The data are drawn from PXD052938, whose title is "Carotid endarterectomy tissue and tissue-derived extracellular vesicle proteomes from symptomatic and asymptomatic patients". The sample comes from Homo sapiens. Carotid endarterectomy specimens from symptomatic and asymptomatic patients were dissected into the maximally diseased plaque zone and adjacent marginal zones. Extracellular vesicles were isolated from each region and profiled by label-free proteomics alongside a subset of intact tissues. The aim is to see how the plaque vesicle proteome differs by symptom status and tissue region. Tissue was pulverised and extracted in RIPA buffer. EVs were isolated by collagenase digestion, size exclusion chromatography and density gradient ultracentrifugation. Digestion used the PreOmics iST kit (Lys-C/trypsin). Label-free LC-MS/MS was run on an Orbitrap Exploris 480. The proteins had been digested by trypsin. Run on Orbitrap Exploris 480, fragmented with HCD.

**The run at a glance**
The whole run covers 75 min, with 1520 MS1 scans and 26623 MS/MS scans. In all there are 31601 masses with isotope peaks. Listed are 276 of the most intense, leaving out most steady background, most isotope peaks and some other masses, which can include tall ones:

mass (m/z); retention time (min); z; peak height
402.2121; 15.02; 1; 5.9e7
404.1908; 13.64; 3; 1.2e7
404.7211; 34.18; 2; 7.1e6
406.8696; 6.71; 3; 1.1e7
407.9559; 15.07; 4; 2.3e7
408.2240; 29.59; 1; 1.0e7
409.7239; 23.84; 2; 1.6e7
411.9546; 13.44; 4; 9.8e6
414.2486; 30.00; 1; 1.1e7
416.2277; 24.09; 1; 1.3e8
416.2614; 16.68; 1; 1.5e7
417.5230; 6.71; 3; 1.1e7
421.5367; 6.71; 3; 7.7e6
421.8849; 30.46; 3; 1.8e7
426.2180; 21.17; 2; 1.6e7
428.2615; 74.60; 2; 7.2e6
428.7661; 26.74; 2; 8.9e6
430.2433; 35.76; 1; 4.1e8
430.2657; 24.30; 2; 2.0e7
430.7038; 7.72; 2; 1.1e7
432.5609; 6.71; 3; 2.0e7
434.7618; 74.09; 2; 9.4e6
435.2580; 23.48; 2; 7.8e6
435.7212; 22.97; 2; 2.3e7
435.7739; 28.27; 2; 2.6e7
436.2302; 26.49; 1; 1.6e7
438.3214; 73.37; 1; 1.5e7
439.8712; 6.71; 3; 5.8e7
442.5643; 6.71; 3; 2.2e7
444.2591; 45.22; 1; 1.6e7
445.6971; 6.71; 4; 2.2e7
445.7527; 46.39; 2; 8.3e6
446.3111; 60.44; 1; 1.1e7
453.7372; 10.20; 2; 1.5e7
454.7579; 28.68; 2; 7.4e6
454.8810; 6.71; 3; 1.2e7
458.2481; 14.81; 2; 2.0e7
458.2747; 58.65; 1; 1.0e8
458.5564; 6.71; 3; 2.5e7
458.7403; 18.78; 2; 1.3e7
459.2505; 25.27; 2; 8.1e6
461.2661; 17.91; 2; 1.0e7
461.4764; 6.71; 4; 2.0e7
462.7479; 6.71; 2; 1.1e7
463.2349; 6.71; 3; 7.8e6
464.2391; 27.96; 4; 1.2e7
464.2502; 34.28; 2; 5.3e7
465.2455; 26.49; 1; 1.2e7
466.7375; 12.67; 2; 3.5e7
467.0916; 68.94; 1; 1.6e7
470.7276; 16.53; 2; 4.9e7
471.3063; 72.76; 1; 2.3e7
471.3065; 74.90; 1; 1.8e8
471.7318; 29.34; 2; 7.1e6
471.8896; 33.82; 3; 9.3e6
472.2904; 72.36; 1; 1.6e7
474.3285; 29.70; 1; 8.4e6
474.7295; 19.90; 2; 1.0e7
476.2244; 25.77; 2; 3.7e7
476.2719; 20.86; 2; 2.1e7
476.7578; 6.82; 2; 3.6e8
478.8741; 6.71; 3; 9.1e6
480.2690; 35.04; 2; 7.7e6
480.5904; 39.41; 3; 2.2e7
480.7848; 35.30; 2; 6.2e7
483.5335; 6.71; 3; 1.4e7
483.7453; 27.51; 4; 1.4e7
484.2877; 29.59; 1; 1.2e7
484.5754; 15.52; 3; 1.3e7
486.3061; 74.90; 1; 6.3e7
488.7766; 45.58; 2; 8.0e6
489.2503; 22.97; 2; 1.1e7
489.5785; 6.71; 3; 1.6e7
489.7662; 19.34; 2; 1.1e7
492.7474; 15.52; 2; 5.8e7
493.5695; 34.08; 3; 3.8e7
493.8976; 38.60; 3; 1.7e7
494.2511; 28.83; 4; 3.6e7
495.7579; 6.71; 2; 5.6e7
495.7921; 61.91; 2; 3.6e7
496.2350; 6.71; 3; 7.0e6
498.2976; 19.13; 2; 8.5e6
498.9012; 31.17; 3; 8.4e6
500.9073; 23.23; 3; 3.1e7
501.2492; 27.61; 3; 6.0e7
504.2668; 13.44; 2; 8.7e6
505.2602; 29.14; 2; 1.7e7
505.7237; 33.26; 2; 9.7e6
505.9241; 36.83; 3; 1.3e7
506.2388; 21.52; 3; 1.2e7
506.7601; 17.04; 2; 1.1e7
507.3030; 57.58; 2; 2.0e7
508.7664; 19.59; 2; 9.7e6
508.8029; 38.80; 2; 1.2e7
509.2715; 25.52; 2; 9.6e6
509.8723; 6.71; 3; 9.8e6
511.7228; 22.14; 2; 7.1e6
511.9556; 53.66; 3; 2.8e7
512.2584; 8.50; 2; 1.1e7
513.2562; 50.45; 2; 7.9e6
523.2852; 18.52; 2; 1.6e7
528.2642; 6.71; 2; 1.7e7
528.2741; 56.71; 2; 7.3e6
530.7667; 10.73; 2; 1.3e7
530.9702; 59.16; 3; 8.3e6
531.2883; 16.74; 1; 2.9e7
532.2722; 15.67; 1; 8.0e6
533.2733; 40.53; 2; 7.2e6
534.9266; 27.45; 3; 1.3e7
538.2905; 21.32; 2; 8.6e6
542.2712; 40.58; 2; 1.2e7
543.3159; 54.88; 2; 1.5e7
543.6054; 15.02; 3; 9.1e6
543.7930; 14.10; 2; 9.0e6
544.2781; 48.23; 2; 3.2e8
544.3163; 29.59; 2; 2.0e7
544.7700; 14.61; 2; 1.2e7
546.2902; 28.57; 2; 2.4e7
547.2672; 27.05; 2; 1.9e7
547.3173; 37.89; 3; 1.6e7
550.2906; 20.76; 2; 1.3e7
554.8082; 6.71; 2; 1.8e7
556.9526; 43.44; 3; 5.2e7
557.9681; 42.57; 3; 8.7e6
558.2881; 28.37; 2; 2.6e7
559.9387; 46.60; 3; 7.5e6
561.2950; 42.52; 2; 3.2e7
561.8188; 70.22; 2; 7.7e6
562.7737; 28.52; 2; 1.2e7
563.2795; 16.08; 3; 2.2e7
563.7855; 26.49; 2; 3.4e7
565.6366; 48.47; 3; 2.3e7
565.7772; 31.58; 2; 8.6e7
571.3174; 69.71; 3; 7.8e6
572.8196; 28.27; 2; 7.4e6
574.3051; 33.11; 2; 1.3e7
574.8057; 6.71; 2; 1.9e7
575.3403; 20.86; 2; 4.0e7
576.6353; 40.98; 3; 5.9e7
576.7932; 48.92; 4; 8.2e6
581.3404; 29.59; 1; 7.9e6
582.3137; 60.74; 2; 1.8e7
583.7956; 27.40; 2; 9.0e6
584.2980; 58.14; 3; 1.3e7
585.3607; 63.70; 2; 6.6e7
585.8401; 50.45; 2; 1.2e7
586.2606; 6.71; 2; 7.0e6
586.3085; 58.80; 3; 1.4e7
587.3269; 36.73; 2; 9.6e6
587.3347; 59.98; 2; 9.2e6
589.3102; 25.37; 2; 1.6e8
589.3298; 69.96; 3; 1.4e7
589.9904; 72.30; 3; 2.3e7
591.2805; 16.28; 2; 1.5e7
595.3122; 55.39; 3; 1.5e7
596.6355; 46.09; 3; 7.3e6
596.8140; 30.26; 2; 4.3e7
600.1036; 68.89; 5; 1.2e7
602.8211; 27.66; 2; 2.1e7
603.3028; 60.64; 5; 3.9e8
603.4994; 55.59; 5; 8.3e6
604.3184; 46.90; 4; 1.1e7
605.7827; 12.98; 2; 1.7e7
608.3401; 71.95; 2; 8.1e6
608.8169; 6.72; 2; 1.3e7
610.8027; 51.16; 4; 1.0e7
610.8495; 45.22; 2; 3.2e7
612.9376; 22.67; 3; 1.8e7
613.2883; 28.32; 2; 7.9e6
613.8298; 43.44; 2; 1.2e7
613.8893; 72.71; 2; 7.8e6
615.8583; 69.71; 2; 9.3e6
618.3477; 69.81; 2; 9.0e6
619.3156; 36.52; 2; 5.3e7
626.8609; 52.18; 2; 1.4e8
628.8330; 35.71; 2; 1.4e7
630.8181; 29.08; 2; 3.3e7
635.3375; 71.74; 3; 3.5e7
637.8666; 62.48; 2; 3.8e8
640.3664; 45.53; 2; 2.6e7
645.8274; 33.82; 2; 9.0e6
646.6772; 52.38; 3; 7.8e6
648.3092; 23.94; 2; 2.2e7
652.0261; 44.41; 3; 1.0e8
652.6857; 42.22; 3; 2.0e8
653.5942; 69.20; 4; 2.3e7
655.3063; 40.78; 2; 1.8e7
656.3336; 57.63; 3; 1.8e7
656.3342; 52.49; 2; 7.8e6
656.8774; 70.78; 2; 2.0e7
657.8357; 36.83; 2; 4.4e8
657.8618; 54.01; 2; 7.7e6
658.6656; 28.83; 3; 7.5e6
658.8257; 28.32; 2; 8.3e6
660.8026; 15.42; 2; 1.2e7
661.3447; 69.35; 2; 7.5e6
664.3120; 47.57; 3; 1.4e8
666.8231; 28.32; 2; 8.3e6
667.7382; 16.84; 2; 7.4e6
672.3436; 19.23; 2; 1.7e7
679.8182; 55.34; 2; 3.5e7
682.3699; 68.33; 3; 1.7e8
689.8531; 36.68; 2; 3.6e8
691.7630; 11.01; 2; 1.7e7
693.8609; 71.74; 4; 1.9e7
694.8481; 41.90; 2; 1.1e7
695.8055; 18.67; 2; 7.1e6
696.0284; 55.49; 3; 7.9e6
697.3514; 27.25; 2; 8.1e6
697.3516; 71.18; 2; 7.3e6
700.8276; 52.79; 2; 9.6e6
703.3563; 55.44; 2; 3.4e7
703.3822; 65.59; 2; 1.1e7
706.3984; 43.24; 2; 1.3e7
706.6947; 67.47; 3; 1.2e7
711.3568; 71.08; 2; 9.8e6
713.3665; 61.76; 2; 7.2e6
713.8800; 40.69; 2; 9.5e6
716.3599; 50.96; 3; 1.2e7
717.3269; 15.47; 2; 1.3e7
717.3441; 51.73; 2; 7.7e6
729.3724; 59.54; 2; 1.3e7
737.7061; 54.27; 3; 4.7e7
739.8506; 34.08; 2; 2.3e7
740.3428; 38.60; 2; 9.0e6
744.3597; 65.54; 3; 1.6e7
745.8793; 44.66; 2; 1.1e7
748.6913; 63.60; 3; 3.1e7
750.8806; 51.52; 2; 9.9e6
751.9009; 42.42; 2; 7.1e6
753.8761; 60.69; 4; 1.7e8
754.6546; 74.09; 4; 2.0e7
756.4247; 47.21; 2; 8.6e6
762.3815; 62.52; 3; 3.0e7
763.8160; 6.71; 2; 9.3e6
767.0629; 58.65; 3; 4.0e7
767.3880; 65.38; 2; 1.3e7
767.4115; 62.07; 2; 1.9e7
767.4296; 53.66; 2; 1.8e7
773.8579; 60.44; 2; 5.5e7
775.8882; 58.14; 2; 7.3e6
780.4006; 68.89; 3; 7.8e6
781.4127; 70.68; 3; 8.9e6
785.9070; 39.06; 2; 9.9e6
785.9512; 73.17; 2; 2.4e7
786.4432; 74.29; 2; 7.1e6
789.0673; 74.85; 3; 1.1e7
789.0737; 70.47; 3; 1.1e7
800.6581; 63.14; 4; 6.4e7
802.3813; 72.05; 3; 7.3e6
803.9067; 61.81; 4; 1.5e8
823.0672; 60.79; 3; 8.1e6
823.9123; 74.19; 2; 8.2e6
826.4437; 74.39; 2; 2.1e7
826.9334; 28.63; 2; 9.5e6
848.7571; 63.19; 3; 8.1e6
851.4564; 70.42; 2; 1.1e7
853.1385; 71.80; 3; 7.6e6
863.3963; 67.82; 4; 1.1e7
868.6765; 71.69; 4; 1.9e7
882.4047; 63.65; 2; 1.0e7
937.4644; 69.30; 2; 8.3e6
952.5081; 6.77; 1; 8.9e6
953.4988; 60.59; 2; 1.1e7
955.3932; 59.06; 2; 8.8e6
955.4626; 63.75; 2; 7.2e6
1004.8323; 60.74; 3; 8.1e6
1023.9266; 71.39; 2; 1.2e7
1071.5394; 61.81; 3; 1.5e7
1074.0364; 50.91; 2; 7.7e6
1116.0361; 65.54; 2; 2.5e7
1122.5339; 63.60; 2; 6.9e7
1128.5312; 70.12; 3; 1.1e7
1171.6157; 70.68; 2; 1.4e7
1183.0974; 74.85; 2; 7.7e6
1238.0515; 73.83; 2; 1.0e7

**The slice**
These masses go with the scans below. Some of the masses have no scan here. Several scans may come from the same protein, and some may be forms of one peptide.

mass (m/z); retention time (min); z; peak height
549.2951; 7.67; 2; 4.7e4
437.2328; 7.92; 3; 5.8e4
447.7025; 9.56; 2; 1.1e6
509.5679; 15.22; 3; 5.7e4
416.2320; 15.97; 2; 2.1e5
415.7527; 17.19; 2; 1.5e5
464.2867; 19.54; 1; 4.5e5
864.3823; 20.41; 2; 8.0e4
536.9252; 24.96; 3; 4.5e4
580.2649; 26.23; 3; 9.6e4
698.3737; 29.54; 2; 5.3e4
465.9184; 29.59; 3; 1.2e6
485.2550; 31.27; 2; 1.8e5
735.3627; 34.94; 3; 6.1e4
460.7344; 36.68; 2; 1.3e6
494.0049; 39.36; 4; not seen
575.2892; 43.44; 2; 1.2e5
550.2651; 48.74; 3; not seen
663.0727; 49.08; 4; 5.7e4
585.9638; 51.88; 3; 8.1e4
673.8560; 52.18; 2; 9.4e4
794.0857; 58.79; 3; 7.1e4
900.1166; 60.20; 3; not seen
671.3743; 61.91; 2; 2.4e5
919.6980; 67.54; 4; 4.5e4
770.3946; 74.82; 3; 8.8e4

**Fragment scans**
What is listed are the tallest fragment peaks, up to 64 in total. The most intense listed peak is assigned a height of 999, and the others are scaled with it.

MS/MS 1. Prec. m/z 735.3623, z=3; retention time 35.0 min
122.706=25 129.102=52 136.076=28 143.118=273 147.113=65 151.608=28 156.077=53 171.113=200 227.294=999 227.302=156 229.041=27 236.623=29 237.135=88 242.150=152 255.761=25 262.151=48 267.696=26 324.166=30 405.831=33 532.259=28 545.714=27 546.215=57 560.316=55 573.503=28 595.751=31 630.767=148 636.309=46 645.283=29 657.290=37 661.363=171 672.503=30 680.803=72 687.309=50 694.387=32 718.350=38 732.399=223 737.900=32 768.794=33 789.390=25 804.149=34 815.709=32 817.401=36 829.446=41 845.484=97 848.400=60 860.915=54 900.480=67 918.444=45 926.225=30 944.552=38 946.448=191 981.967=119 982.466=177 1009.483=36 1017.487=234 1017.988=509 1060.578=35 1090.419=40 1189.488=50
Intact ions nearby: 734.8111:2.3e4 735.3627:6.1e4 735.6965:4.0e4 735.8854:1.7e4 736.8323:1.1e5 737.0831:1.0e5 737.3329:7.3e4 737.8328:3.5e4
What each peak is:
| m/z | ion |
|---|---|
| 143.118 | a2 |
| 171.113 | b2 |
| 242.150 | b3 |
| 262.151 | y2 |
| 560.316 | y5 |
| 630.767 | b12(2+) |
| 661.363 | y6 |
| 732.399 | y7 |
| 817.401 | y14(2+) |
| 845.484 | y8 |
| 860.915 | y15(2+) |
| 944.552 | y9 |
| 946.448 | y17(2+) |
| 981.967 | y18(2+) |
| 982.466 | y18(2+) 13C |
| 1017.487 | y19(2+) |
| 1017.988 | y19(2+) 13C |
Proposed peptides:
1. AVAAGNSC(+57.02)RQ(+0.98)EDVIATANLSR: 90%

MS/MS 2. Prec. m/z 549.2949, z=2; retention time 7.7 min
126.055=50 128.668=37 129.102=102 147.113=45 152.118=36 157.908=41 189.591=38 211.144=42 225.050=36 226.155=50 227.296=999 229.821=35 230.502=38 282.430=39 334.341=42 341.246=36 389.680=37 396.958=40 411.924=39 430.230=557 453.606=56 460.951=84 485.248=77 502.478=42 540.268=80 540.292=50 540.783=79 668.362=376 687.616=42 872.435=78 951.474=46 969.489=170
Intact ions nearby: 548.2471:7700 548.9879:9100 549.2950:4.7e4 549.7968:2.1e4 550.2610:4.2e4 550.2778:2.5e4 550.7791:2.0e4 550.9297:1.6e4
What each peak is:
| m/z | ion |
|---|---|
| 129.102 | y1-H2O |
| 147.113 | y1 |
| 211.144 | int(PL) |
| 226.155 | b2 |
| 430.230 | y4 |
| 485.248 | y9(2+) |
| 540.268 | int(PLVDD) |
| 540.292 | parent-H2O(2+) |
| 540.783 | parent-NH3(2+) |
| 668.362 | b6 |
| 872.435 | y8 |
| 951.474 | b9 |
| 969.489 | y9 |
Proposed peptides:
1. KPLVDDPGEK: 75%

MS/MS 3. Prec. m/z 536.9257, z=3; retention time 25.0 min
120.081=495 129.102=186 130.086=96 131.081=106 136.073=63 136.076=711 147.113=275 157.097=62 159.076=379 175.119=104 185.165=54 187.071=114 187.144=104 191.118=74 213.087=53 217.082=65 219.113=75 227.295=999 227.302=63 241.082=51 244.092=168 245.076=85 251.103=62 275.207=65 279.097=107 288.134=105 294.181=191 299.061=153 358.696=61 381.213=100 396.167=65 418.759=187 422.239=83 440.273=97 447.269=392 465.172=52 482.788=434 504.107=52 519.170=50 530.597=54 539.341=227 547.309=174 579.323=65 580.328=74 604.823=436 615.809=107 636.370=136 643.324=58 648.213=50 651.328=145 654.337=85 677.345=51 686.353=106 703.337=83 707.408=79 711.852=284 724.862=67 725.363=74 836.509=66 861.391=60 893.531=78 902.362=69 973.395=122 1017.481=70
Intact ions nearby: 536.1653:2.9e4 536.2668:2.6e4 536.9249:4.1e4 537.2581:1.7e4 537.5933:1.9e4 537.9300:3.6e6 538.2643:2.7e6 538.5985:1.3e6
What each peak is:
| m/z | ion |
|---|---|
| 120.081 | immonium F |
| 129.102 | y1-H2O |
| 130.086 | y1-NH3 |
| 147.113 | y1 |
| 159.076 | a2 |
| 187.071 | b2 |
| 294.181 | y2 |
| 381.213 | y3 |
| 636.370 | y6 |
| 654.337 | y12(2+) |
| 703.337 | y13-NH3(2+) |
| 707.408 | y7 |
| 711.852 | y13(2+) |
| 902.362 | b8 |
| 973.395 | b9 |
Proposed peptides:
1. DADSRNDQAVGVSFK: 99%

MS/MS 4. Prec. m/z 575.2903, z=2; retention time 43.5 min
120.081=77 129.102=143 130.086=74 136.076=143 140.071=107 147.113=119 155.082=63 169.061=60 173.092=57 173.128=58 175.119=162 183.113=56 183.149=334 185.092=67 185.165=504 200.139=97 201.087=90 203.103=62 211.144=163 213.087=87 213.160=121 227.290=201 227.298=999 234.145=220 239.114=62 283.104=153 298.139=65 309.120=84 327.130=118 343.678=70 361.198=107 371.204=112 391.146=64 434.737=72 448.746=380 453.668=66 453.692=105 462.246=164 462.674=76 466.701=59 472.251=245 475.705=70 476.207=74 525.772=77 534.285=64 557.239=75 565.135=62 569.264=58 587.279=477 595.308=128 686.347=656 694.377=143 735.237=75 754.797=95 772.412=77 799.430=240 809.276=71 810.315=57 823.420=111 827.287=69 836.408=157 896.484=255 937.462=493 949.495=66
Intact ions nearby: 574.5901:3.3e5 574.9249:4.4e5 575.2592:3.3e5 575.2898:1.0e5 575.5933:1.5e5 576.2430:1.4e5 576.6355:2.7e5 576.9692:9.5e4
What each peak is:
| m/z | ion |
|---|---|
| 173.092 | a2 |
| 175.119 | y1 |
| 201.087 | b2 |
| 361.198 | y2 |
| 462.246 | y3 |
| 557.239 | b5-H2O |
| 772.412 | y6-CH4SO |
| 836.408 | y6 |
| 949.495 | y7 |
Proposed peptides:
1. EALNM(+15.99)LTWR: 90%

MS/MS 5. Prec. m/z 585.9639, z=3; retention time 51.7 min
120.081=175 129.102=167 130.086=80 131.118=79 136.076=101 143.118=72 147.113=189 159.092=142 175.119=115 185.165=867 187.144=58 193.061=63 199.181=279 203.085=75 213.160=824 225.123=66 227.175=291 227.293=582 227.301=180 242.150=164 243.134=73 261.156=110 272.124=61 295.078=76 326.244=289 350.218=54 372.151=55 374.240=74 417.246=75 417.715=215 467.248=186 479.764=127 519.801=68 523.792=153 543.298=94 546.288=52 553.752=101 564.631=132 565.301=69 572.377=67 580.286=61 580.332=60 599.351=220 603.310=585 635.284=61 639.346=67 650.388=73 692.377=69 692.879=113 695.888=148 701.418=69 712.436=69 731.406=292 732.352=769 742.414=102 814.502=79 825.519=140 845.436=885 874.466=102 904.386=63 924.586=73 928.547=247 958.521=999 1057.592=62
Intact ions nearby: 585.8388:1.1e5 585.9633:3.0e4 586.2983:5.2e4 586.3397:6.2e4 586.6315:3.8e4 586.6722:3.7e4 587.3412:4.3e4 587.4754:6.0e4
What each peak is:
| m/z | ion |
|---|---|
| 129.102 | y1-H2O |
| 130.086 | y1-NH3 |
| 136.076 | immonium Y |
| 147.113 | y1 |
| 261.156 | y2 |
| 295.078 | b2 |
| 374.240 | y3 |
| 553.752 | b9(2+) |
| 564.631 | parent-CH4SO(3+) |
| 580.286 | parent-NH3(3+) |
| 635.284 | b10(2+) |
| 639.346 | y10(2+) |
| 650.388 | y5 |
| 695.888 | y11(2+) |
| 731.406 | y12(2+) |
Proposed peptides:
1. M(+15.99)M(+15.99)ALDREVQYLLNK: 90%
Probable second peptide in the scan: LVILEGELER, charge 2, m/z 585.84; its peaks: y1 175.119, b2 213.160, b3 326.244, y3 417.246, y4 546.288, y5 603.310, y6 732.352, y7 845.436, y8 958.521, y9 1057.592

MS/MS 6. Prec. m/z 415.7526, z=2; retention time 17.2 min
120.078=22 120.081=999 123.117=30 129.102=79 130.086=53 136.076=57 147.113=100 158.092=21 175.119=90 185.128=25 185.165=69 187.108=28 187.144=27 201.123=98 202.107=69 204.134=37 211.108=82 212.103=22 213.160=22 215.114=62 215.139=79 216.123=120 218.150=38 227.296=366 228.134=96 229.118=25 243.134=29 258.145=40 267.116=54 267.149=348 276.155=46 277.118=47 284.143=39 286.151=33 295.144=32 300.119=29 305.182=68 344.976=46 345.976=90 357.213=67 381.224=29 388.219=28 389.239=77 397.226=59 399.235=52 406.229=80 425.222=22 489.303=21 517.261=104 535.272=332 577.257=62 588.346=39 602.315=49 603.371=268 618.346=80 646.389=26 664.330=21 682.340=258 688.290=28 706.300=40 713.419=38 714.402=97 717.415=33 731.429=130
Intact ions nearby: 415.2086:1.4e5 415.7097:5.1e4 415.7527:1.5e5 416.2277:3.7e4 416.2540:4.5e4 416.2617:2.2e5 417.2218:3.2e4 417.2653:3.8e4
What each peak is:
| m/z | ion |
|---|---|
| 129.102 | y1-H2O |
| 130.086 | y1-NH3 |
| 147.113 | y1 |
| 211.108 | b2-NH3 |
| 228.134 | b2 |
| 258.145 | y2-H2O |
| 276.155 | y2 |
| 357.213 | y6-H2O(2+) |
| 389.239 | y3 |
| 603.371 | y5 |
| 713.419 | y6-H2O |
| 714.402 | y6-NH3 |
| 731.429 | y6 |
Proposed peptides:
1. VQTILEK: 99%
Probable second peptide in the scan: FFETSAK, charge 2, m/z 415.21; its peaks: y2 218.150, b2 295.144, y3 305.182, y4 406.229, y5 535.272, y6 682.340

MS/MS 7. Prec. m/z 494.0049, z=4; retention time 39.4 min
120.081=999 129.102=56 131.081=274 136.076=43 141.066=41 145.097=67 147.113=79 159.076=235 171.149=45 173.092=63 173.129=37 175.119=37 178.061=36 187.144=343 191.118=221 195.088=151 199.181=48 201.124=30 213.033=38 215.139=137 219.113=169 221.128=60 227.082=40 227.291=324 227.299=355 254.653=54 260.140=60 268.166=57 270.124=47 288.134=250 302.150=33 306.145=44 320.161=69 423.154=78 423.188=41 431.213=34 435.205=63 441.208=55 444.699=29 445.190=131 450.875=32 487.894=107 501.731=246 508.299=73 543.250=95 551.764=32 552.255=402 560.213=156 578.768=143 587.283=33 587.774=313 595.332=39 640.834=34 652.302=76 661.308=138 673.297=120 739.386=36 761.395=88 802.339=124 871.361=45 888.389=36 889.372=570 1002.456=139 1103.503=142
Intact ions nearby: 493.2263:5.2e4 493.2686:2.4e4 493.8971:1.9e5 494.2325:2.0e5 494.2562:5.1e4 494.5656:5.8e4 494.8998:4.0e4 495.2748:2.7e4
What each peak is:
| m/z | ion |
|---|---|
| 120.081 | immonium F |
| 175.119 | y1 |
| 195.088 | b2 |
| 254.653 | y4(2+) |
| 508.299 | y4 |
| 595.332 | y5 |
| 739.386 | y7 |
Proposed peptides:
1. GHIVDIHDFSLGSSPHVR: 75%

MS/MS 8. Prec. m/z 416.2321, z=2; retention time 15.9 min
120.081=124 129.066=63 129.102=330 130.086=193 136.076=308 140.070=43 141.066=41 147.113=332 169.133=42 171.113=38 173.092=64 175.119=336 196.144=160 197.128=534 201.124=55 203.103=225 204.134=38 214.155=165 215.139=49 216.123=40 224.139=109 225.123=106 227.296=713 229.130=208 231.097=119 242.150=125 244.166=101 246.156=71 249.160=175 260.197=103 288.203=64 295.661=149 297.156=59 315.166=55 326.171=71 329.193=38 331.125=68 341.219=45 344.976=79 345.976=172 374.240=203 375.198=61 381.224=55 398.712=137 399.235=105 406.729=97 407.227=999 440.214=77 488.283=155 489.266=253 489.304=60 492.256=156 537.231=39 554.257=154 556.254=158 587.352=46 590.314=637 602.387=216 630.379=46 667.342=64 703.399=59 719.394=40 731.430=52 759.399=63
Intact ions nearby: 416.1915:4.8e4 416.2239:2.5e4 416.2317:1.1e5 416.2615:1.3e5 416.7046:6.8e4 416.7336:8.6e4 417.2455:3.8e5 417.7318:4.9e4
What each peak is:
| m/z | ion |
|---|---|
| 129.102 | y1-H2O |
| 130.086 | y1-NH3 |
| 147.113 | y1 |
| 214.155 | a2 |
| 224.139 | b2-H2O |
| 225.123 | b2-NH3 |
| 242.150 | b2 |
| 260.197 | y2 |
| 295.661 | y5(2+) |
| 326.171 | b3-NH3 |
| 331.125 | int(TDN) |
| 374.240 | y3 |
| 407.227 | parent-H2O(2+) |
| 440.214 | b4-H2O |
| 489.266 | y4 |
| 554.257 | b5-H2O |
| 590.314 | y5 |
| 667.342 | b6-H2O |
| 703.399 | y6 |
Proposed peptides:
1. QLTDNLK: 99%

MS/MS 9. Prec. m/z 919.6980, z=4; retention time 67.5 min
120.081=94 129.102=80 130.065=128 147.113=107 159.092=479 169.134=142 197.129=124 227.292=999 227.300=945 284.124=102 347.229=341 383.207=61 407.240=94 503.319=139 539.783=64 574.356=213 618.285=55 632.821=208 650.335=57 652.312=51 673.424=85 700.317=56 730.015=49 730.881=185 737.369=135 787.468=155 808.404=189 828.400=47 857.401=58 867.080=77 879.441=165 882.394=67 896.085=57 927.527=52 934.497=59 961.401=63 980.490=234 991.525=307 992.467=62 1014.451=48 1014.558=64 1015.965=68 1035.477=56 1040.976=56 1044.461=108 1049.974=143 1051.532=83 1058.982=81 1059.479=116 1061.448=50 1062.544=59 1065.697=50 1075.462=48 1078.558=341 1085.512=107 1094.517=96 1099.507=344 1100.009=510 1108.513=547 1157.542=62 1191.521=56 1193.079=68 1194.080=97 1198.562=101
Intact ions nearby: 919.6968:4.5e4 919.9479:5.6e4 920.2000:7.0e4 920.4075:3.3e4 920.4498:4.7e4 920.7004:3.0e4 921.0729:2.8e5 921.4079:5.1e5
What each peak is:
| m/z | ion |
|---|---|
| 129.102 | y1-H2O |
| 147.113 | y1 |
| 159.092 | immonium W |
| 169.134 | int(VP-CO) |
| 197.129 | int(VP) |
| 347.229 | y3 |
| 383.207 | int(PVW) |
| 407.240 | b4 |
| 503.319 | y5 |
| 539.783 | y11(2+) |
| 574.356 | y6 |
| 618.285 | b11(2+) |
| 632.821 | y12(2+) |
| 673.424 | y7 |
| 730.881 | y14(2+) |
| 787.468 | y8 |
| 927.527 | y10-CH4SO |
| 934.497 | y9 |
| 991.525 | y10 |
| 992.467 | b9 |
| 1014.558 | y11-CH4SO |
| 1049.974 | b20-H2O(2+) |
| 1058.982 | b20(2+) |
| 1059.479 | b20(2+) 13C |
| 1078.558 | y11 |
| 1099.507 | b21-H2O(2+) |
| 1100.009 | b21-H2O(2+) 13C |
| 1108.513 | b21(2+) |
Proposed peptides:
1. LGVHPLSC(+47.98)HGWVLGEHGDSSVPVWSGM(+15.99)NVAGVSLK: 35%

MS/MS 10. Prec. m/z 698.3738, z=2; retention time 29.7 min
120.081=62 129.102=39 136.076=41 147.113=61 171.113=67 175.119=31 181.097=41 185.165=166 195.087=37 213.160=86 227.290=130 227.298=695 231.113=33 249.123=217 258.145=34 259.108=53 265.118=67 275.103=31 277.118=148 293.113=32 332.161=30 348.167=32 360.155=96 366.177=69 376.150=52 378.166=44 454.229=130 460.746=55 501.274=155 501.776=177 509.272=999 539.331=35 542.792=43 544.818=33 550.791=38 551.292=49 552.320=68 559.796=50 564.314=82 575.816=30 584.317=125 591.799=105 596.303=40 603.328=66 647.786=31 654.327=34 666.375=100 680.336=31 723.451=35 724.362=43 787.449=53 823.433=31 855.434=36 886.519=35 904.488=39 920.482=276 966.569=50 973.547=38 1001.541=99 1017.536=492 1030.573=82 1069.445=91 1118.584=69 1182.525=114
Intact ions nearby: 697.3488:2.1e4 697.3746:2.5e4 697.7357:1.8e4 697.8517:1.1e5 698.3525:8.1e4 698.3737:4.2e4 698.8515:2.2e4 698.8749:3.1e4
What each peak is:
| m/z | ion |
|---|---|
| 175.119 | y1 |
| 348.167 | b3-H2O |
| 366.177 | b3 |
| 539.331 | y5-CH4SO |
| 552.320 | y11-CH4SO(2+) |
| 584.317 | y11(2+) |
| 603.328 | y5 |
| 666.375 | parent-CH4SO(2+) |
| 680.336 | b7 |
| 723.451 | y7-CH4SO |
| 787.449 | y7 |
| 886.519 | y8 |
| 966.569 | y10-CH4SO |
| 973.547 | y9 |
| 1030.573 | y10 |
Proposed peptides:
1. VEHGSVALPAIM(+15.99)R: 90%

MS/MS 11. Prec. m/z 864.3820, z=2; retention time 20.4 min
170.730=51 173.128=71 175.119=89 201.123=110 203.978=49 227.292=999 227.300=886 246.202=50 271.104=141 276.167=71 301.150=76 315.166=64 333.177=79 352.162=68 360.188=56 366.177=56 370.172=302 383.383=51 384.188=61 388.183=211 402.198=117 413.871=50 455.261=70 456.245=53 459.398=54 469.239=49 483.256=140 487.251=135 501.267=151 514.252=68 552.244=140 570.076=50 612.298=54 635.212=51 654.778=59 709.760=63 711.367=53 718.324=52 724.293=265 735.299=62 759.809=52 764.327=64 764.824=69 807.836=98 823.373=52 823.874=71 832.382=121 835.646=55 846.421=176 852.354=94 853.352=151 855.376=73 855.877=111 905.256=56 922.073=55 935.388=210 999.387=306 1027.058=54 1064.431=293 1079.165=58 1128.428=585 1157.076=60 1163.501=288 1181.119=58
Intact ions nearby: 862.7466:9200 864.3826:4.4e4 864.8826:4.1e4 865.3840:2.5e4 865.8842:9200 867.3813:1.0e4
What each peak is:
| m/z | ion |
|---|---|
| 173.128 | a2 |
| 175.119 | y1 |
| 201.123 | b2 |
| 276.167 | y2 |
| 301.150 | int(GGSV) |
| 315.166 | b4 |
| 384.188 | b5-H2O |
| 402.198 | b5 |
| 483.256 | b6-H2O |
| 501.267 | b6 |
| 552.244 | y4 |
| 654.778 | y11-H2O(2+) |
| 711.367 | b8-H2O |
| 724.293 | y6 |
| 764.327 | y14(2+) |
| 764.824 | y14(2+) 13C |
| 807.836 | y15(2+) |
| 832.382 | parent-CH4SO(2+) |
| 852.354 | y7 |
| 855.376 | parent-H2O(2+) |
| 855.877 | parent-H2O(2+) 13C |
| 935.388 | y8-CH4SO |
| 999.387 | y8 |
| 1064.431 | y9-CH4SO |
| 1128.428 | y9 |
| 1163.501 | y10-CH4SO |
Proposed peptides:
1. ISGGSVVEM(+15.99)QGDEM(+15.99)TR: 99%

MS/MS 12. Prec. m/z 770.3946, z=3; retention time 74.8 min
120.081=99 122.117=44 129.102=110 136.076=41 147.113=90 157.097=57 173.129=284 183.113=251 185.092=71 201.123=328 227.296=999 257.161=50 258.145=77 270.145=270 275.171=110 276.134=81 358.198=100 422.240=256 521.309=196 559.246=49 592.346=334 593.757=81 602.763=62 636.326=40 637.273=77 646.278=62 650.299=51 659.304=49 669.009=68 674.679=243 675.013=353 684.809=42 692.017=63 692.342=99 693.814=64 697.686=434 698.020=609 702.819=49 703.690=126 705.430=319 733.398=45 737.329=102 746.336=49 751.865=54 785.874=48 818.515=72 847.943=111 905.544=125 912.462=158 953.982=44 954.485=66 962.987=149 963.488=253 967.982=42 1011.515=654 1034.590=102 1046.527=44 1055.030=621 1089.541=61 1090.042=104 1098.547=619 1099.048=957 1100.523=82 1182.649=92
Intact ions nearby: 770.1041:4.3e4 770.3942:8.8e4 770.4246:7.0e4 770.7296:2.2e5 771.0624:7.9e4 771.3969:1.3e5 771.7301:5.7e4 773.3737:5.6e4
What each peak is: no ion series assigned
Proposed peptides: none found

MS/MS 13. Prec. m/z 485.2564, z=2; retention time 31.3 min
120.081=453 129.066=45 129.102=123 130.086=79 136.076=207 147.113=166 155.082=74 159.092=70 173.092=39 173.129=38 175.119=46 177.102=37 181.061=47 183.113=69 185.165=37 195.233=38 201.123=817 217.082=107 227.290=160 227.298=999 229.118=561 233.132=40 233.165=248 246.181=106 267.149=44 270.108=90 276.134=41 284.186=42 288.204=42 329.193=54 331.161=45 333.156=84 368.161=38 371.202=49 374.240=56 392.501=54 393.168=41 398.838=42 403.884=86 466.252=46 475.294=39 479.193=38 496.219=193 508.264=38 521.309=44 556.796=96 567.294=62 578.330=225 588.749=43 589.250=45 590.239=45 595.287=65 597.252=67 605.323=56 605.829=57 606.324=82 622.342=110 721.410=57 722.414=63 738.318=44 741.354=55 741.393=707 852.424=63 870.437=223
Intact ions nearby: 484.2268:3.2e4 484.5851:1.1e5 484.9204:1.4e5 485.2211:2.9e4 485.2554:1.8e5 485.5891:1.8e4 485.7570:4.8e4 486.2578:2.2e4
What each peak is:
| m/z | ion |
|---|---|
| 120.081 | immonium F |
| 129.102 | y1-H2O |
| 130.086 | y1-NH3 |
| 136.076 | immonium Y |
| 147.113 | y1 |
| 201.123 | a2 |
| 229.118 | b2 |
| 246.181 | y2 |
| 276.134 | int(FQ) |
| 333.156 | int(GFQ) |
| 368.161 | int(YGF) |
| 371.202 | y6(2+) |
| 374.240 | y3 |
| 496.219 | int(YGFQ) |
| 521.309 | y4 |
| 578.330 | y5 |
| 741.393 | y6 |
| 852.424 | y7-H2O |
| 870.437 | y7 |
Proposed peptides:
1. VEYGFQVK: 99%

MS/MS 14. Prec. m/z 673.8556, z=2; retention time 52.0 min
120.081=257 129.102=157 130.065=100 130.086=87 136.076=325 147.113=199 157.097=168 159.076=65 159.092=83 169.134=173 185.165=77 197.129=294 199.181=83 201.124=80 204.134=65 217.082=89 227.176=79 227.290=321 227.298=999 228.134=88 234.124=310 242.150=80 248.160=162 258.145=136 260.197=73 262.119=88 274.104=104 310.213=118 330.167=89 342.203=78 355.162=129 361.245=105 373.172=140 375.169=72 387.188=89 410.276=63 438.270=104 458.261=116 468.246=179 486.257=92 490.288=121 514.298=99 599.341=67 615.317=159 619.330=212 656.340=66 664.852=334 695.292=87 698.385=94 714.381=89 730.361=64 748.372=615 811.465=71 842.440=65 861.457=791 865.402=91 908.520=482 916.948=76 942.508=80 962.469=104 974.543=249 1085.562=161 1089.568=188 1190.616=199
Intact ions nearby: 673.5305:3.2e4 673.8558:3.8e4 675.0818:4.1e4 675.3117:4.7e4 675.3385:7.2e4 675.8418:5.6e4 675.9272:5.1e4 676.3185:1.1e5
What each peak is:
| m/z | ion |
|---|---|
| 129.102 | a2 |
| 130.086 | y1-NH3 |
| 147.113 | y1 |
| 157.097 | b2 |
| 159.076 | int(GT) |
| 199.181 | int(LL-CO) |
| 217.082 | int(TD) |
| 227.176 | int(LL) |
| 248.160 | y2 |
| 258.145 | b3 |
| 274.104 | int(GTD) |
| 330.167 | int(TDL) |
| 342.203 | int(DLL) |
| 355.162 | b4-H2O |
| 361.245 | y3 |
| 373.172 | b4 |
| 387.188 | int(GTDL) |
| 458.261 | a5 |
| 468.246 | b5-H2O |
| 486.257 | b5 |
| 490.288 | y4 |
| 599.341 | b6 |
| 615.317 | y11-H2O(2+) |
| 619.330 | y5 |
| 664.852 | parent-H2O(2+) |
| 730.361 | y6-H2O |
| 748.372 | y6 |
| 861.457 | y7 |
| 974.543 | y8 |
| 1089.568 | y9 |
| 1190.616 | y10 |
Proposed peptides:
1. VGTDLLEEEITK: 99%

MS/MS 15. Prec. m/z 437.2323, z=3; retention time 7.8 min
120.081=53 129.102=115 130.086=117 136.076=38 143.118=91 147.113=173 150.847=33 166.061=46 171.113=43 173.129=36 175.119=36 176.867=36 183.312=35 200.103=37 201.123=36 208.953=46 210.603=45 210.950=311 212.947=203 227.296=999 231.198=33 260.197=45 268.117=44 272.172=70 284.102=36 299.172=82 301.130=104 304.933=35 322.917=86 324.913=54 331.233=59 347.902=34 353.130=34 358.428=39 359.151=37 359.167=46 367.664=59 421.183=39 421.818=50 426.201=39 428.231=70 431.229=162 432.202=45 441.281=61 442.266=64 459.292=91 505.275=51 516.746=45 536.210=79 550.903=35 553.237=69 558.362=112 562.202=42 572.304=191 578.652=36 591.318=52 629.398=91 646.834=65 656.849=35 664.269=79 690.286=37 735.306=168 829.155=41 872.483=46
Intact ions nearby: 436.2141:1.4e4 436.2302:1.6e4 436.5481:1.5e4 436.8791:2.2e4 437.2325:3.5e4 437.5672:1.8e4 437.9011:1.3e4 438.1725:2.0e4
What each peak is:
| m/z | ion |
|---|---|
| 129.102 | y1-H2O |
| 130.086 | y1-NH3 |
| 147.113 | y1 |
| 200.103 | b2 |
| 210.603 | b4-H2O(2+) |
| 260.197 | y2 |
| 268.117 | b5-H2O(2+) |
| 299.172 | int(QAV) |
| 331.233 | y3 |
| 367.664 | b7-H2O(2+) |
| 421.183 | b4-NH3 |
| 426.201 | b8(2+) |
| 428.231 | y8-NH3(2+) |
| 431.229 | parent-H2O(3+) |
| 441.281 | y4-H2O |
| 442.266 | y4-NH3 |
| 459.292 | y4 |
| 505.275 | y9(2+) |
| 516.746 | b10-H2O(2+) |
| 536.210 | b5-NH3 |
| 553.237 | b5 |
| 558.362 | y5 |
| 591.318 | y11(2+) |
| 629.398 | y6 |
| 664.269 | b6-NH3 |
| 735.306 | b7-NH3 |
| 872.483 | y8 |
Proposed peptides:
1. QATHDQAVQALK: 99%

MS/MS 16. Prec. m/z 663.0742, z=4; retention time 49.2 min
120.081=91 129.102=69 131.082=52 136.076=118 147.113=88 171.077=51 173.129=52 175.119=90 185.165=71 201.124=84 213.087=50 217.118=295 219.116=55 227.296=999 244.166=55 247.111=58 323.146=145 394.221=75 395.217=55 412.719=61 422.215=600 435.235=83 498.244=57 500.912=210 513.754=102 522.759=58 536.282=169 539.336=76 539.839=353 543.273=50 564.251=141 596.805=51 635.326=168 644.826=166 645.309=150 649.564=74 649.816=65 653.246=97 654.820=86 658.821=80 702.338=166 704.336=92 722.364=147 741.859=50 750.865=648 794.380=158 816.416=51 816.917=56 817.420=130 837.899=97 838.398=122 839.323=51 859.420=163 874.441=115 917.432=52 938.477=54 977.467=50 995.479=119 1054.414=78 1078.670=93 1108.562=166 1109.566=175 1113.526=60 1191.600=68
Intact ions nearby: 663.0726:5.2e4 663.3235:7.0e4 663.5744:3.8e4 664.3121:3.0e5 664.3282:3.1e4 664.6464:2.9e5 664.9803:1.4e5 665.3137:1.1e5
What each peak is:
| m/z | ion |
|---|---|
| 136.076 | immonium Y |
| 175.119 | y1 |
| 435.235 | y3 |
| 500.912 | y12(3+) |
| 522.759 | b11-H2O(2+) |
| 536.282 | y4 |
| 644.826 | y10(2+) |
| 658.821 | parent-NH3(4+) |
| 702.338 | y11(2+) |
| 704.336 | b7 |
| 722.364 | y5 |
| 741.859 | y12-H2O(2+) |
| 750.865 | y12(2+) |
| 794.380 | y13(2+) |
| 817.420 | b8 |
| 837.899 | y14(2+) |
| 838.398 | y14(2+) 13C |
| 859.420 | y6 |
| 874.441 | b9 |
Proposed peptides:
1. GPSHPLDLGTSSPN(+0.98)TSQIHWTPYR: 90%
2. GPSHPLDLGTSSPNTSQ(+0.98)IHWTPYR: 5%
The site of the modification is ambiguous.

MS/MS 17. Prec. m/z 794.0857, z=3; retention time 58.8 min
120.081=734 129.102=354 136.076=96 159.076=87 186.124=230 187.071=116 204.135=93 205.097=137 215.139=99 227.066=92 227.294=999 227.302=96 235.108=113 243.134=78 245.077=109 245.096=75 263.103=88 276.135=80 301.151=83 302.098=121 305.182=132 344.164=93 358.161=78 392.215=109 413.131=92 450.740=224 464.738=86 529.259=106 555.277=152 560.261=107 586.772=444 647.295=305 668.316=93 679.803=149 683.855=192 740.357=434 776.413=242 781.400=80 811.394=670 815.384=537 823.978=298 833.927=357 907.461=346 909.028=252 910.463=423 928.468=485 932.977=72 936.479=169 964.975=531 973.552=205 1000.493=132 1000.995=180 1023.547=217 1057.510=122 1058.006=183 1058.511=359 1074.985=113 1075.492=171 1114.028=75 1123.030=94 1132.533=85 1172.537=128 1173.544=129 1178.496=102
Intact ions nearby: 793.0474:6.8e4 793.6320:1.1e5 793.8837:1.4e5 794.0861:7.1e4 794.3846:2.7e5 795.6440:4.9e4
What each peak is:
| m/z | ion |
|---|---|
| 136.076 | immonium Y |
| 823.978 | y15(2+) |
| 909.028 | y17(2+) |
| 928.468 | b18-NH3(2+) |
| 936.479 | y8 |
| 973.552 | y18(2+) |
Proposed peptides:
1. EASM(+15.99)EGIVTIVGLKPETTYAVR: 60%
Probable second peptide in the scan: FGAFHSPALEDADFDGKPM(+15.99)VLVAGQYSTGK, charge 4, m/z 793.63; its peaks: y2 204.135, b2 205.097, b3 276.135, y3 305.182, y4 392.215, y5 555.277, b5 560.261, b6 647.295, y7 740.357, y8 811.394, b8 815.384, y9 910.463, y10 1023.547, b10 1057.510, b11 1172.537

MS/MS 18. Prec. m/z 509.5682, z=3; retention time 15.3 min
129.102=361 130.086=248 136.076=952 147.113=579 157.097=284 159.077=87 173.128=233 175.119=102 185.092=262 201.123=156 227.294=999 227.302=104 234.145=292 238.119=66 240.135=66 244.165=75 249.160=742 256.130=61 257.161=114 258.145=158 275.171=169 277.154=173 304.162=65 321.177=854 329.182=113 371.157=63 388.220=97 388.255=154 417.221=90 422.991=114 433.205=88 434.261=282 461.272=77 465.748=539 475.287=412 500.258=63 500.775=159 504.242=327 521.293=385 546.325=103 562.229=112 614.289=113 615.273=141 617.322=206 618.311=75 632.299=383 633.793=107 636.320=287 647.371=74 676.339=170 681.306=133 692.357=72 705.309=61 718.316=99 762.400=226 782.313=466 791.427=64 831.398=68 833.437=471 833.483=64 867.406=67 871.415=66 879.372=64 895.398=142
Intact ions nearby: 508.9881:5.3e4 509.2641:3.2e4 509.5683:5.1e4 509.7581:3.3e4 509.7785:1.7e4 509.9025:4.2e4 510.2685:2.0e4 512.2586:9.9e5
What each peak is:
| m/z | ion |
|---|---|
| 136.076 | immonium Y |
| 175.119 | y1 |
| 304.162 | y2 |
| 433.205 | y3 |
| 504.242 | y4 |
| 562.229 | b4 |
| 614.289 | y5-H2O |
| 615.273 | y5-NH3 |
| 632.299 | y5 |
| 718.316 | b6-CH4SO |
| 782.313 | b6 |
| 831.398 | b7-CH4SO |
| 867.406 | a7 |
| 895.398 | b7 |
Proposed peptides:
1. M(+15.99)REEYGIQAEER: 99%

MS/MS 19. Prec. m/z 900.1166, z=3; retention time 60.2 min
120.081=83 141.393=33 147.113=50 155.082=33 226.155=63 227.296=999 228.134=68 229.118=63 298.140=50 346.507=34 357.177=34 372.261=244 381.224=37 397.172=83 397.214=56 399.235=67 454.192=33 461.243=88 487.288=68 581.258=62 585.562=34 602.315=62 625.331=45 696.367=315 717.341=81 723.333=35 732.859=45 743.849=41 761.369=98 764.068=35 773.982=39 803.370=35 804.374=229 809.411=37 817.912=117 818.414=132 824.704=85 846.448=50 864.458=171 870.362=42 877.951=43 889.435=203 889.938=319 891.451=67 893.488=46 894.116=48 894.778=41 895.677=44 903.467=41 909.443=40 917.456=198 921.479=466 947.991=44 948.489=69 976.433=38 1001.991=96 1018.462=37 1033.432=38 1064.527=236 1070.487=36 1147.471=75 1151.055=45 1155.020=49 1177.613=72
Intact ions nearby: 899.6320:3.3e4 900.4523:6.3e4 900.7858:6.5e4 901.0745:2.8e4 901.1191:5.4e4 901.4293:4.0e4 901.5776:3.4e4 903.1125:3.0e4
What each peak is:
| m/z | ion |
|---|---|
| 120.081 | immonium F |
| 147.113 | y1 |
| 155.082 | int(GP) |
| 226.155 | int(PK) |
| 298.140 | int(PEA) |
| 372.261 | y3 |
| 381.224 | b3-H2O |
| 397.172 | int(PPSD) |
| 397.214 | b7(2+) |
| 399.235 | b3 |
| 461.243 | b9(2+) |
| 487.288 | y4 |
| 602.315 | y5 |
| 625.331 | b5 |
| 696.367 | b6 |
| 717.341 | y6 |
| 732.859 | b14(2+) |
| 761.369 | b15(2+) |
| 804.374 | y7 |
| 817.912 | b16(2+) |
| 818.414 | b16(2+) 13C |
| 846.448 | b8-H2O |
| 864.458 | b8 |
| 889.435 | y16(2+) |
| 889.938 | y16(2+) 13C |
| 891.451 | b17(2+) |
| 893.488 | a9 |
| 894.116 | parent-H2O(3+) |
| 903.467 | b9-H2O |
| 917.456 | y8 |
| 921.479 | b9 |
| 947.991 | b18(2+) |
| 948.489 | b18(2+) 13C |
| 1001.991 | y19(2+) |
| 1064.527 | y9 |
| 1177.613 | y10 |
Proposed peptides:
1. ERIPEAPAGPPSDFGLFLSDDDPKK: 99%
Probable second peptide in the scan: LNLEAINYM(+15.99)AADGDFK, charge 2, m/z 900.93; its peaks: b2 228.134, y5 581.258, y7 723.333, y8 870.362, y9 1033.432, y10 1147.471

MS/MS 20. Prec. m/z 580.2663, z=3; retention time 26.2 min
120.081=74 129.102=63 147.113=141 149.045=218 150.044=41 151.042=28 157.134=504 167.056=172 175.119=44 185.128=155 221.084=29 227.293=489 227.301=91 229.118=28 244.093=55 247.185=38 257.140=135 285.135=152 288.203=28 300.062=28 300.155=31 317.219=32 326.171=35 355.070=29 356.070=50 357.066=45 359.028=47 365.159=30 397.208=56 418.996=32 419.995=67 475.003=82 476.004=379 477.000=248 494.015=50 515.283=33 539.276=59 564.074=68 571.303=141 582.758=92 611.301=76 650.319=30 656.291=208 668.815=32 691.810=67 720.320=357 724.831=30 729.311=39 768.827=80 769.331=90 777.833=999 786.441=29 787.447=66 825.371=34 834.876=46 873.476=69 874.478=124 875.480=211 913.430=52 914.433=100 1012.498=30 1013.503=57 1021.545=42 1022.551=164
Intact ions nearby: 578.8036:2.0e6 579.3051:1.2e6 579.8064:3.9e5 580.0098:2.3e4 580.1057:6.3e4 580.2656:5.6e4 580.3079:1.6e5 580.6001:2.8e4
What each peak is:
| m/z | ion |
|---|---|
| 120.081 | immonium F |
| 157.134 | a2 |
| 175.119 | y1 |
| 185.128 | b2 |
| 244.093 | int(DGA) |
| 300.155 | b3 |
| 582.758 | y9(2+) |
| 656.291 | y10(2+) |
| 691.810 | y11(2+) |
| 720.320 | y12(2+) |
| 768.827 | y13-H2O(2+) |
| 769.331 | y13-H2O(2+) 13C |
| 777.833 | y13(2+) |
| 825.371 | y14-H2O(2+) |
Proposed peptides:
1. ALDGAFTEEN(+0.98)RAQC(+57.02)R: 60%
2. ALDGAFTEENRAQ(+0.98)C(+57.02)R: 20%
The site of the modification is ambiguous.

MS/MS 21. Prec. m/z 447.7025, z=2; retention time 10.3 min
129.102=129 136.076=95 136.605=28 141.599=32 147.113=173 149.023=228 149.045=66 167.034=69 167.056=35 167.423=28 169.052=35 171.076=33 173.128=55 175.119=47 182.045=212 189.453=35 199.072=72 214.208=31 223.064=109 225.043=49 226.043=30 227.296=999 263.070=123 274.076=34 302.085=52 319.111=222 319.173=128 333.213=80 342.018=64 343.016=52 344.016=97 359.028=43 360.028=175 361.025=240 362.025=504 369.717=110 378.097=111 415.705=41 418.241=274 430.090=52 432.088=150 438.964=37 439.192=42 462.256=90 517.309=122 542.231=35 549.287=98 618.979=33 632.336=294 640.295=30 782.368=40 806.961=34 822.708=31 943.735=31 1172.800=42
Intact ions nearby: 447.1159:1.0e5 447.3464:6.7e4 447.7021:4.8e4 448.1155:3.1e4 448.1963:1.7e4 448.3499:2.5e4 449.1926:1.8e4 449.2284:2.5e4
What each peak is:
| m/z | ion |
|---|---|
| 175.119 | y1 |
| 199.072 | b2-CH4SO |
| 263.070 | b2 |
| 319.173 | y3 |
| 378.097 | b3 |
| 415.705 | parent-CH4SO(2+) |
| 418.241 | y4 |
| 439.192 | parent-NH3(2+) |
| 517.309 | y5 |
| 632.336 | y6 |
Proposed peptides:
1. DM(+15.99)DVVSGR: 99%

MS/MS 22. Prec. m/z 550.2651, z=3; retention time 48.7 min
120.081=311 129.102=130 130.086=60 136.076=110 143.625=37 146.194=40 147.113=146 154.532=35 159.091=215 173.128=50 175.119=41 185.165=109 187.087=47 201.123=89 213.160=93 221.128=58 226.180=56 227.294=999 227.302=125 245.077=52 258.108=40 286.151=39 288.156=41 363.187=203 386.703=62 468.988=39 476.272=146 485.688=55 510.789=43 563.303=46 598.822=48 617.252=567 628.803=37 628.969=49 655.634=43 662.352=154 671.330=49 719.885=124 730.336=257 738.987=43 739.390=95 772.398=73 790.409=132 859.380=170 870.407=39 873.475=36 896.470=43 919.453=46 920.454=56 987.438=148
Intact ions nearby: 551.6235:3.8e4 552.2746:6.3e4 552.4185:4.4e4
What each peak is:
| m/z | ion |
|---|---|
| 129.102 | y1-H2O |
| 130.086 | y1-NH3 |
| 147.113 | y1 |
| 159.091 | immonium W |
| 173.128 | int(IS-CO) |
| 201.123 | int(IS) |
| 258.108 | int(EQ) |
| 286.151 | b2 |
| 363.187 | y3 |
| 386.703 | y6-H2O(2+) |
| 476.272 | y4 |
| 617.252 | b5 |
| 662.352 | y5 |
| 730.336 | b6 |
| 772.398 | y6-H2O |
| 790.409 | y6 |
| 859.380 | b7 |
| 919.453 | y7 |
| 987.438 | b8 |
Proposed peptides:
1. RETDDLEQWISEK: 99%

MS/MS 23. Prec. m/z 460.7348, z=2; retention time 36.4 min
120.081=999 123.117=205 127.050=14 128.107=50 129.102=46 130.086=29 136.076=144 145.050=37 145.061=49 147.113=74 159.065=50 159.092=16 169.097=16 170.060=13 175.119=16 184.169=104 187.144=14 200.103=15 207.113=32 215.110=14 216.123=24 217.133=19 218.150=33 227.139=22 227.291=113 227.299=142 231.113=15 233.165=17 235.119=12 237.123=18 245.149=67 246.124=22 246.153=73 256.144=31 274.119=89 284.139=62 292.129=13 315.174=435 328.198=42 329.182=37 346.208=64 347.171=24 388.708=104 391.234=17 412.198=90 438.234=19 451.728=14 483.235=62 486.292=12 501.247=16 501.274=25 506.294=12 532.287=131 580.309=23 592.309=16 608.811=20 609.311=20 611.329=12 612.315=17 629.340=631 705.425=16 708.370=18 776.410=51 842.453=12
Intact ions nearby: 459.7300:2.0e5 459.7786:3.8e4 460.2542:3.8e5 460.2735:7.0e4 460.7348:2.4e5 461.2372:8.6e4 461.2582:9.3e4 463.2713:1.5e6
What each peak is:
| m/z | ion |
|---|---|
| 120.081 | immonium F |
| 127.050 | b2-H2O |
| 129.102 | y1-H2O |
| 130.086 | y1-NH3 |
| 145.061 | b2 |
| 147.113 | y1 |
| 159.092 | immonium W |
| 200.103 | int(QA) |
| 218.150 | y2 |
| 256.144 | int(PW-CO) |
| 274.119 | b3-H2O |
| 284.139 | int(PW) |
| 292.129 | b3 |
| 315.174 | y5(2+) |
| 328.198 | y3-H2O |
| 329.182 | y3-NH3 |
| 346.208 | y3 |
| 388.708 | y6(2+) |
| 412.198 | int(PWQ) |
| 451.728 | parent-H2O(2+) |
| 483.235 | int(PWQA) |
| 532.287 | y4 |
| 612.315 | y5-NH3 |
| 629.340 | y5 |
| 776.410 | y6 |
Proposed peptides:
1. GSFPWQAK: 99%

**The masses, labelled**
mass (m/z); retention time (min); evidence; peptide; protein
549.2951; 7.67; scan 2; KPLVDDPGEK (uncertain); SORBS3, if the peptide is right
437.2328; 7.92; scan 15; QATHDQAVQALK; SNTB2
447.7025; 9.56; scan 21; DM(+15.99)DVVSGR; FBLN5
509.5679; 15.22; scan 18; M(+15.99)REEYGIQAEER; SYNM
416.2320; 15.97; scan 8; QLTDNLK; CD109
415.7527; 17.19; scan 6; VQTILEK; BAG3
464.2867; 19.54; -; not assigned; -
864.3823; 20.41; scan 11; ISGGSVVEM(+15.99)QGDEM(+15.99)TR; IDH1
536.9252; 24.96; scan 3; DADSRNDQAVGVSFK; SYNM
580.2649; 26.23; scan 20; ALDGAFTEEN(+0.98)RAQC(+57.02)R (uncertain); TLN1, if the peptide is right
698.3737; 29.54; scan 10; VEHGSVALPAIM(+15.99)R; TLN1
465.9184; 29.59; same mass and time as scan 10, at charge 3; VEHGSVALPAIM(+15.99)R; TLN1
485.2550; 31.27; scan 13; VEYGFQVK; C4B (or a close relative)
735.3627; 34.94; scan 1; AVAAGNSC(+57.02)RQ(+0.98)EDVIATANLSR; TLN1 (or a close relative)
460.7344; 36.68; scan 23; GSFPWQAK; HP (or a close relative)
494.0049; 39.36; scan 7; GHIVDIHDFSLGSSPHVR (uncertain); CD109, if the peptide is right
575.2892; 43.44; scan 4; EALNM(+15.99)LTWR; CD109
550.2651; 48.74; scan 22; RETDDLEQWISEK; SPTB
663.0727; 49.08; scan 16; GPSHPLDLGTSSPN(+0.98)TSQIHWTPYR (site uncertain); SORBS3
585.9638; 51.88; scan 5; M(+15.99)M(+15.99)ALDREVQYLLNK; HYOU1
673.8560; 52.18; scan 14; VGTDLLEEEITK; EEF1D
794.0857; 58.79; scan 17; EASM(+15.99)EGIVTIVGLKPETTYAVR (uncertain); NCAM1, if the peptide is right
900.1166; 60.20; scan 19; ERIPEAPAGPPSDFGLFLSDDDPKK; TLN1
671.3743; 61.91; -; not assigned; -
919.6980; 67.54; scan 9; LGVHPLSC(+47.98)HGWVLGEHGDSSVPVWSGM(+15.99)NVAGVSLK (only a guess); LDHA, if the peptide is right
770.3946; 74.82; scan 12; not assigned; -

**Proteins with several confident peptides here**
- Scans 1, 10 and 19: 3 peptides of Talin-1 (TLN1, Q9Y490). These scans cover residues 34-58, 442-454 and 2189-2209 of its 2541 residues. 1 of the peptides could also come from a close relative. Scan 20 may belong here too.
- Scans 3 and 18: 2 peptides of Synemin (SYNM, O15061). These scans cover residues 258-269 and 1492-1506 of its 1565 residues.
- Scans 4 and 8: 2 peptides of CD109 antigen (CD109, Q6YHK3). These scans cover residues 944-950 and 1106-1114 of its 1445 residues. Scan 7 may belong here too.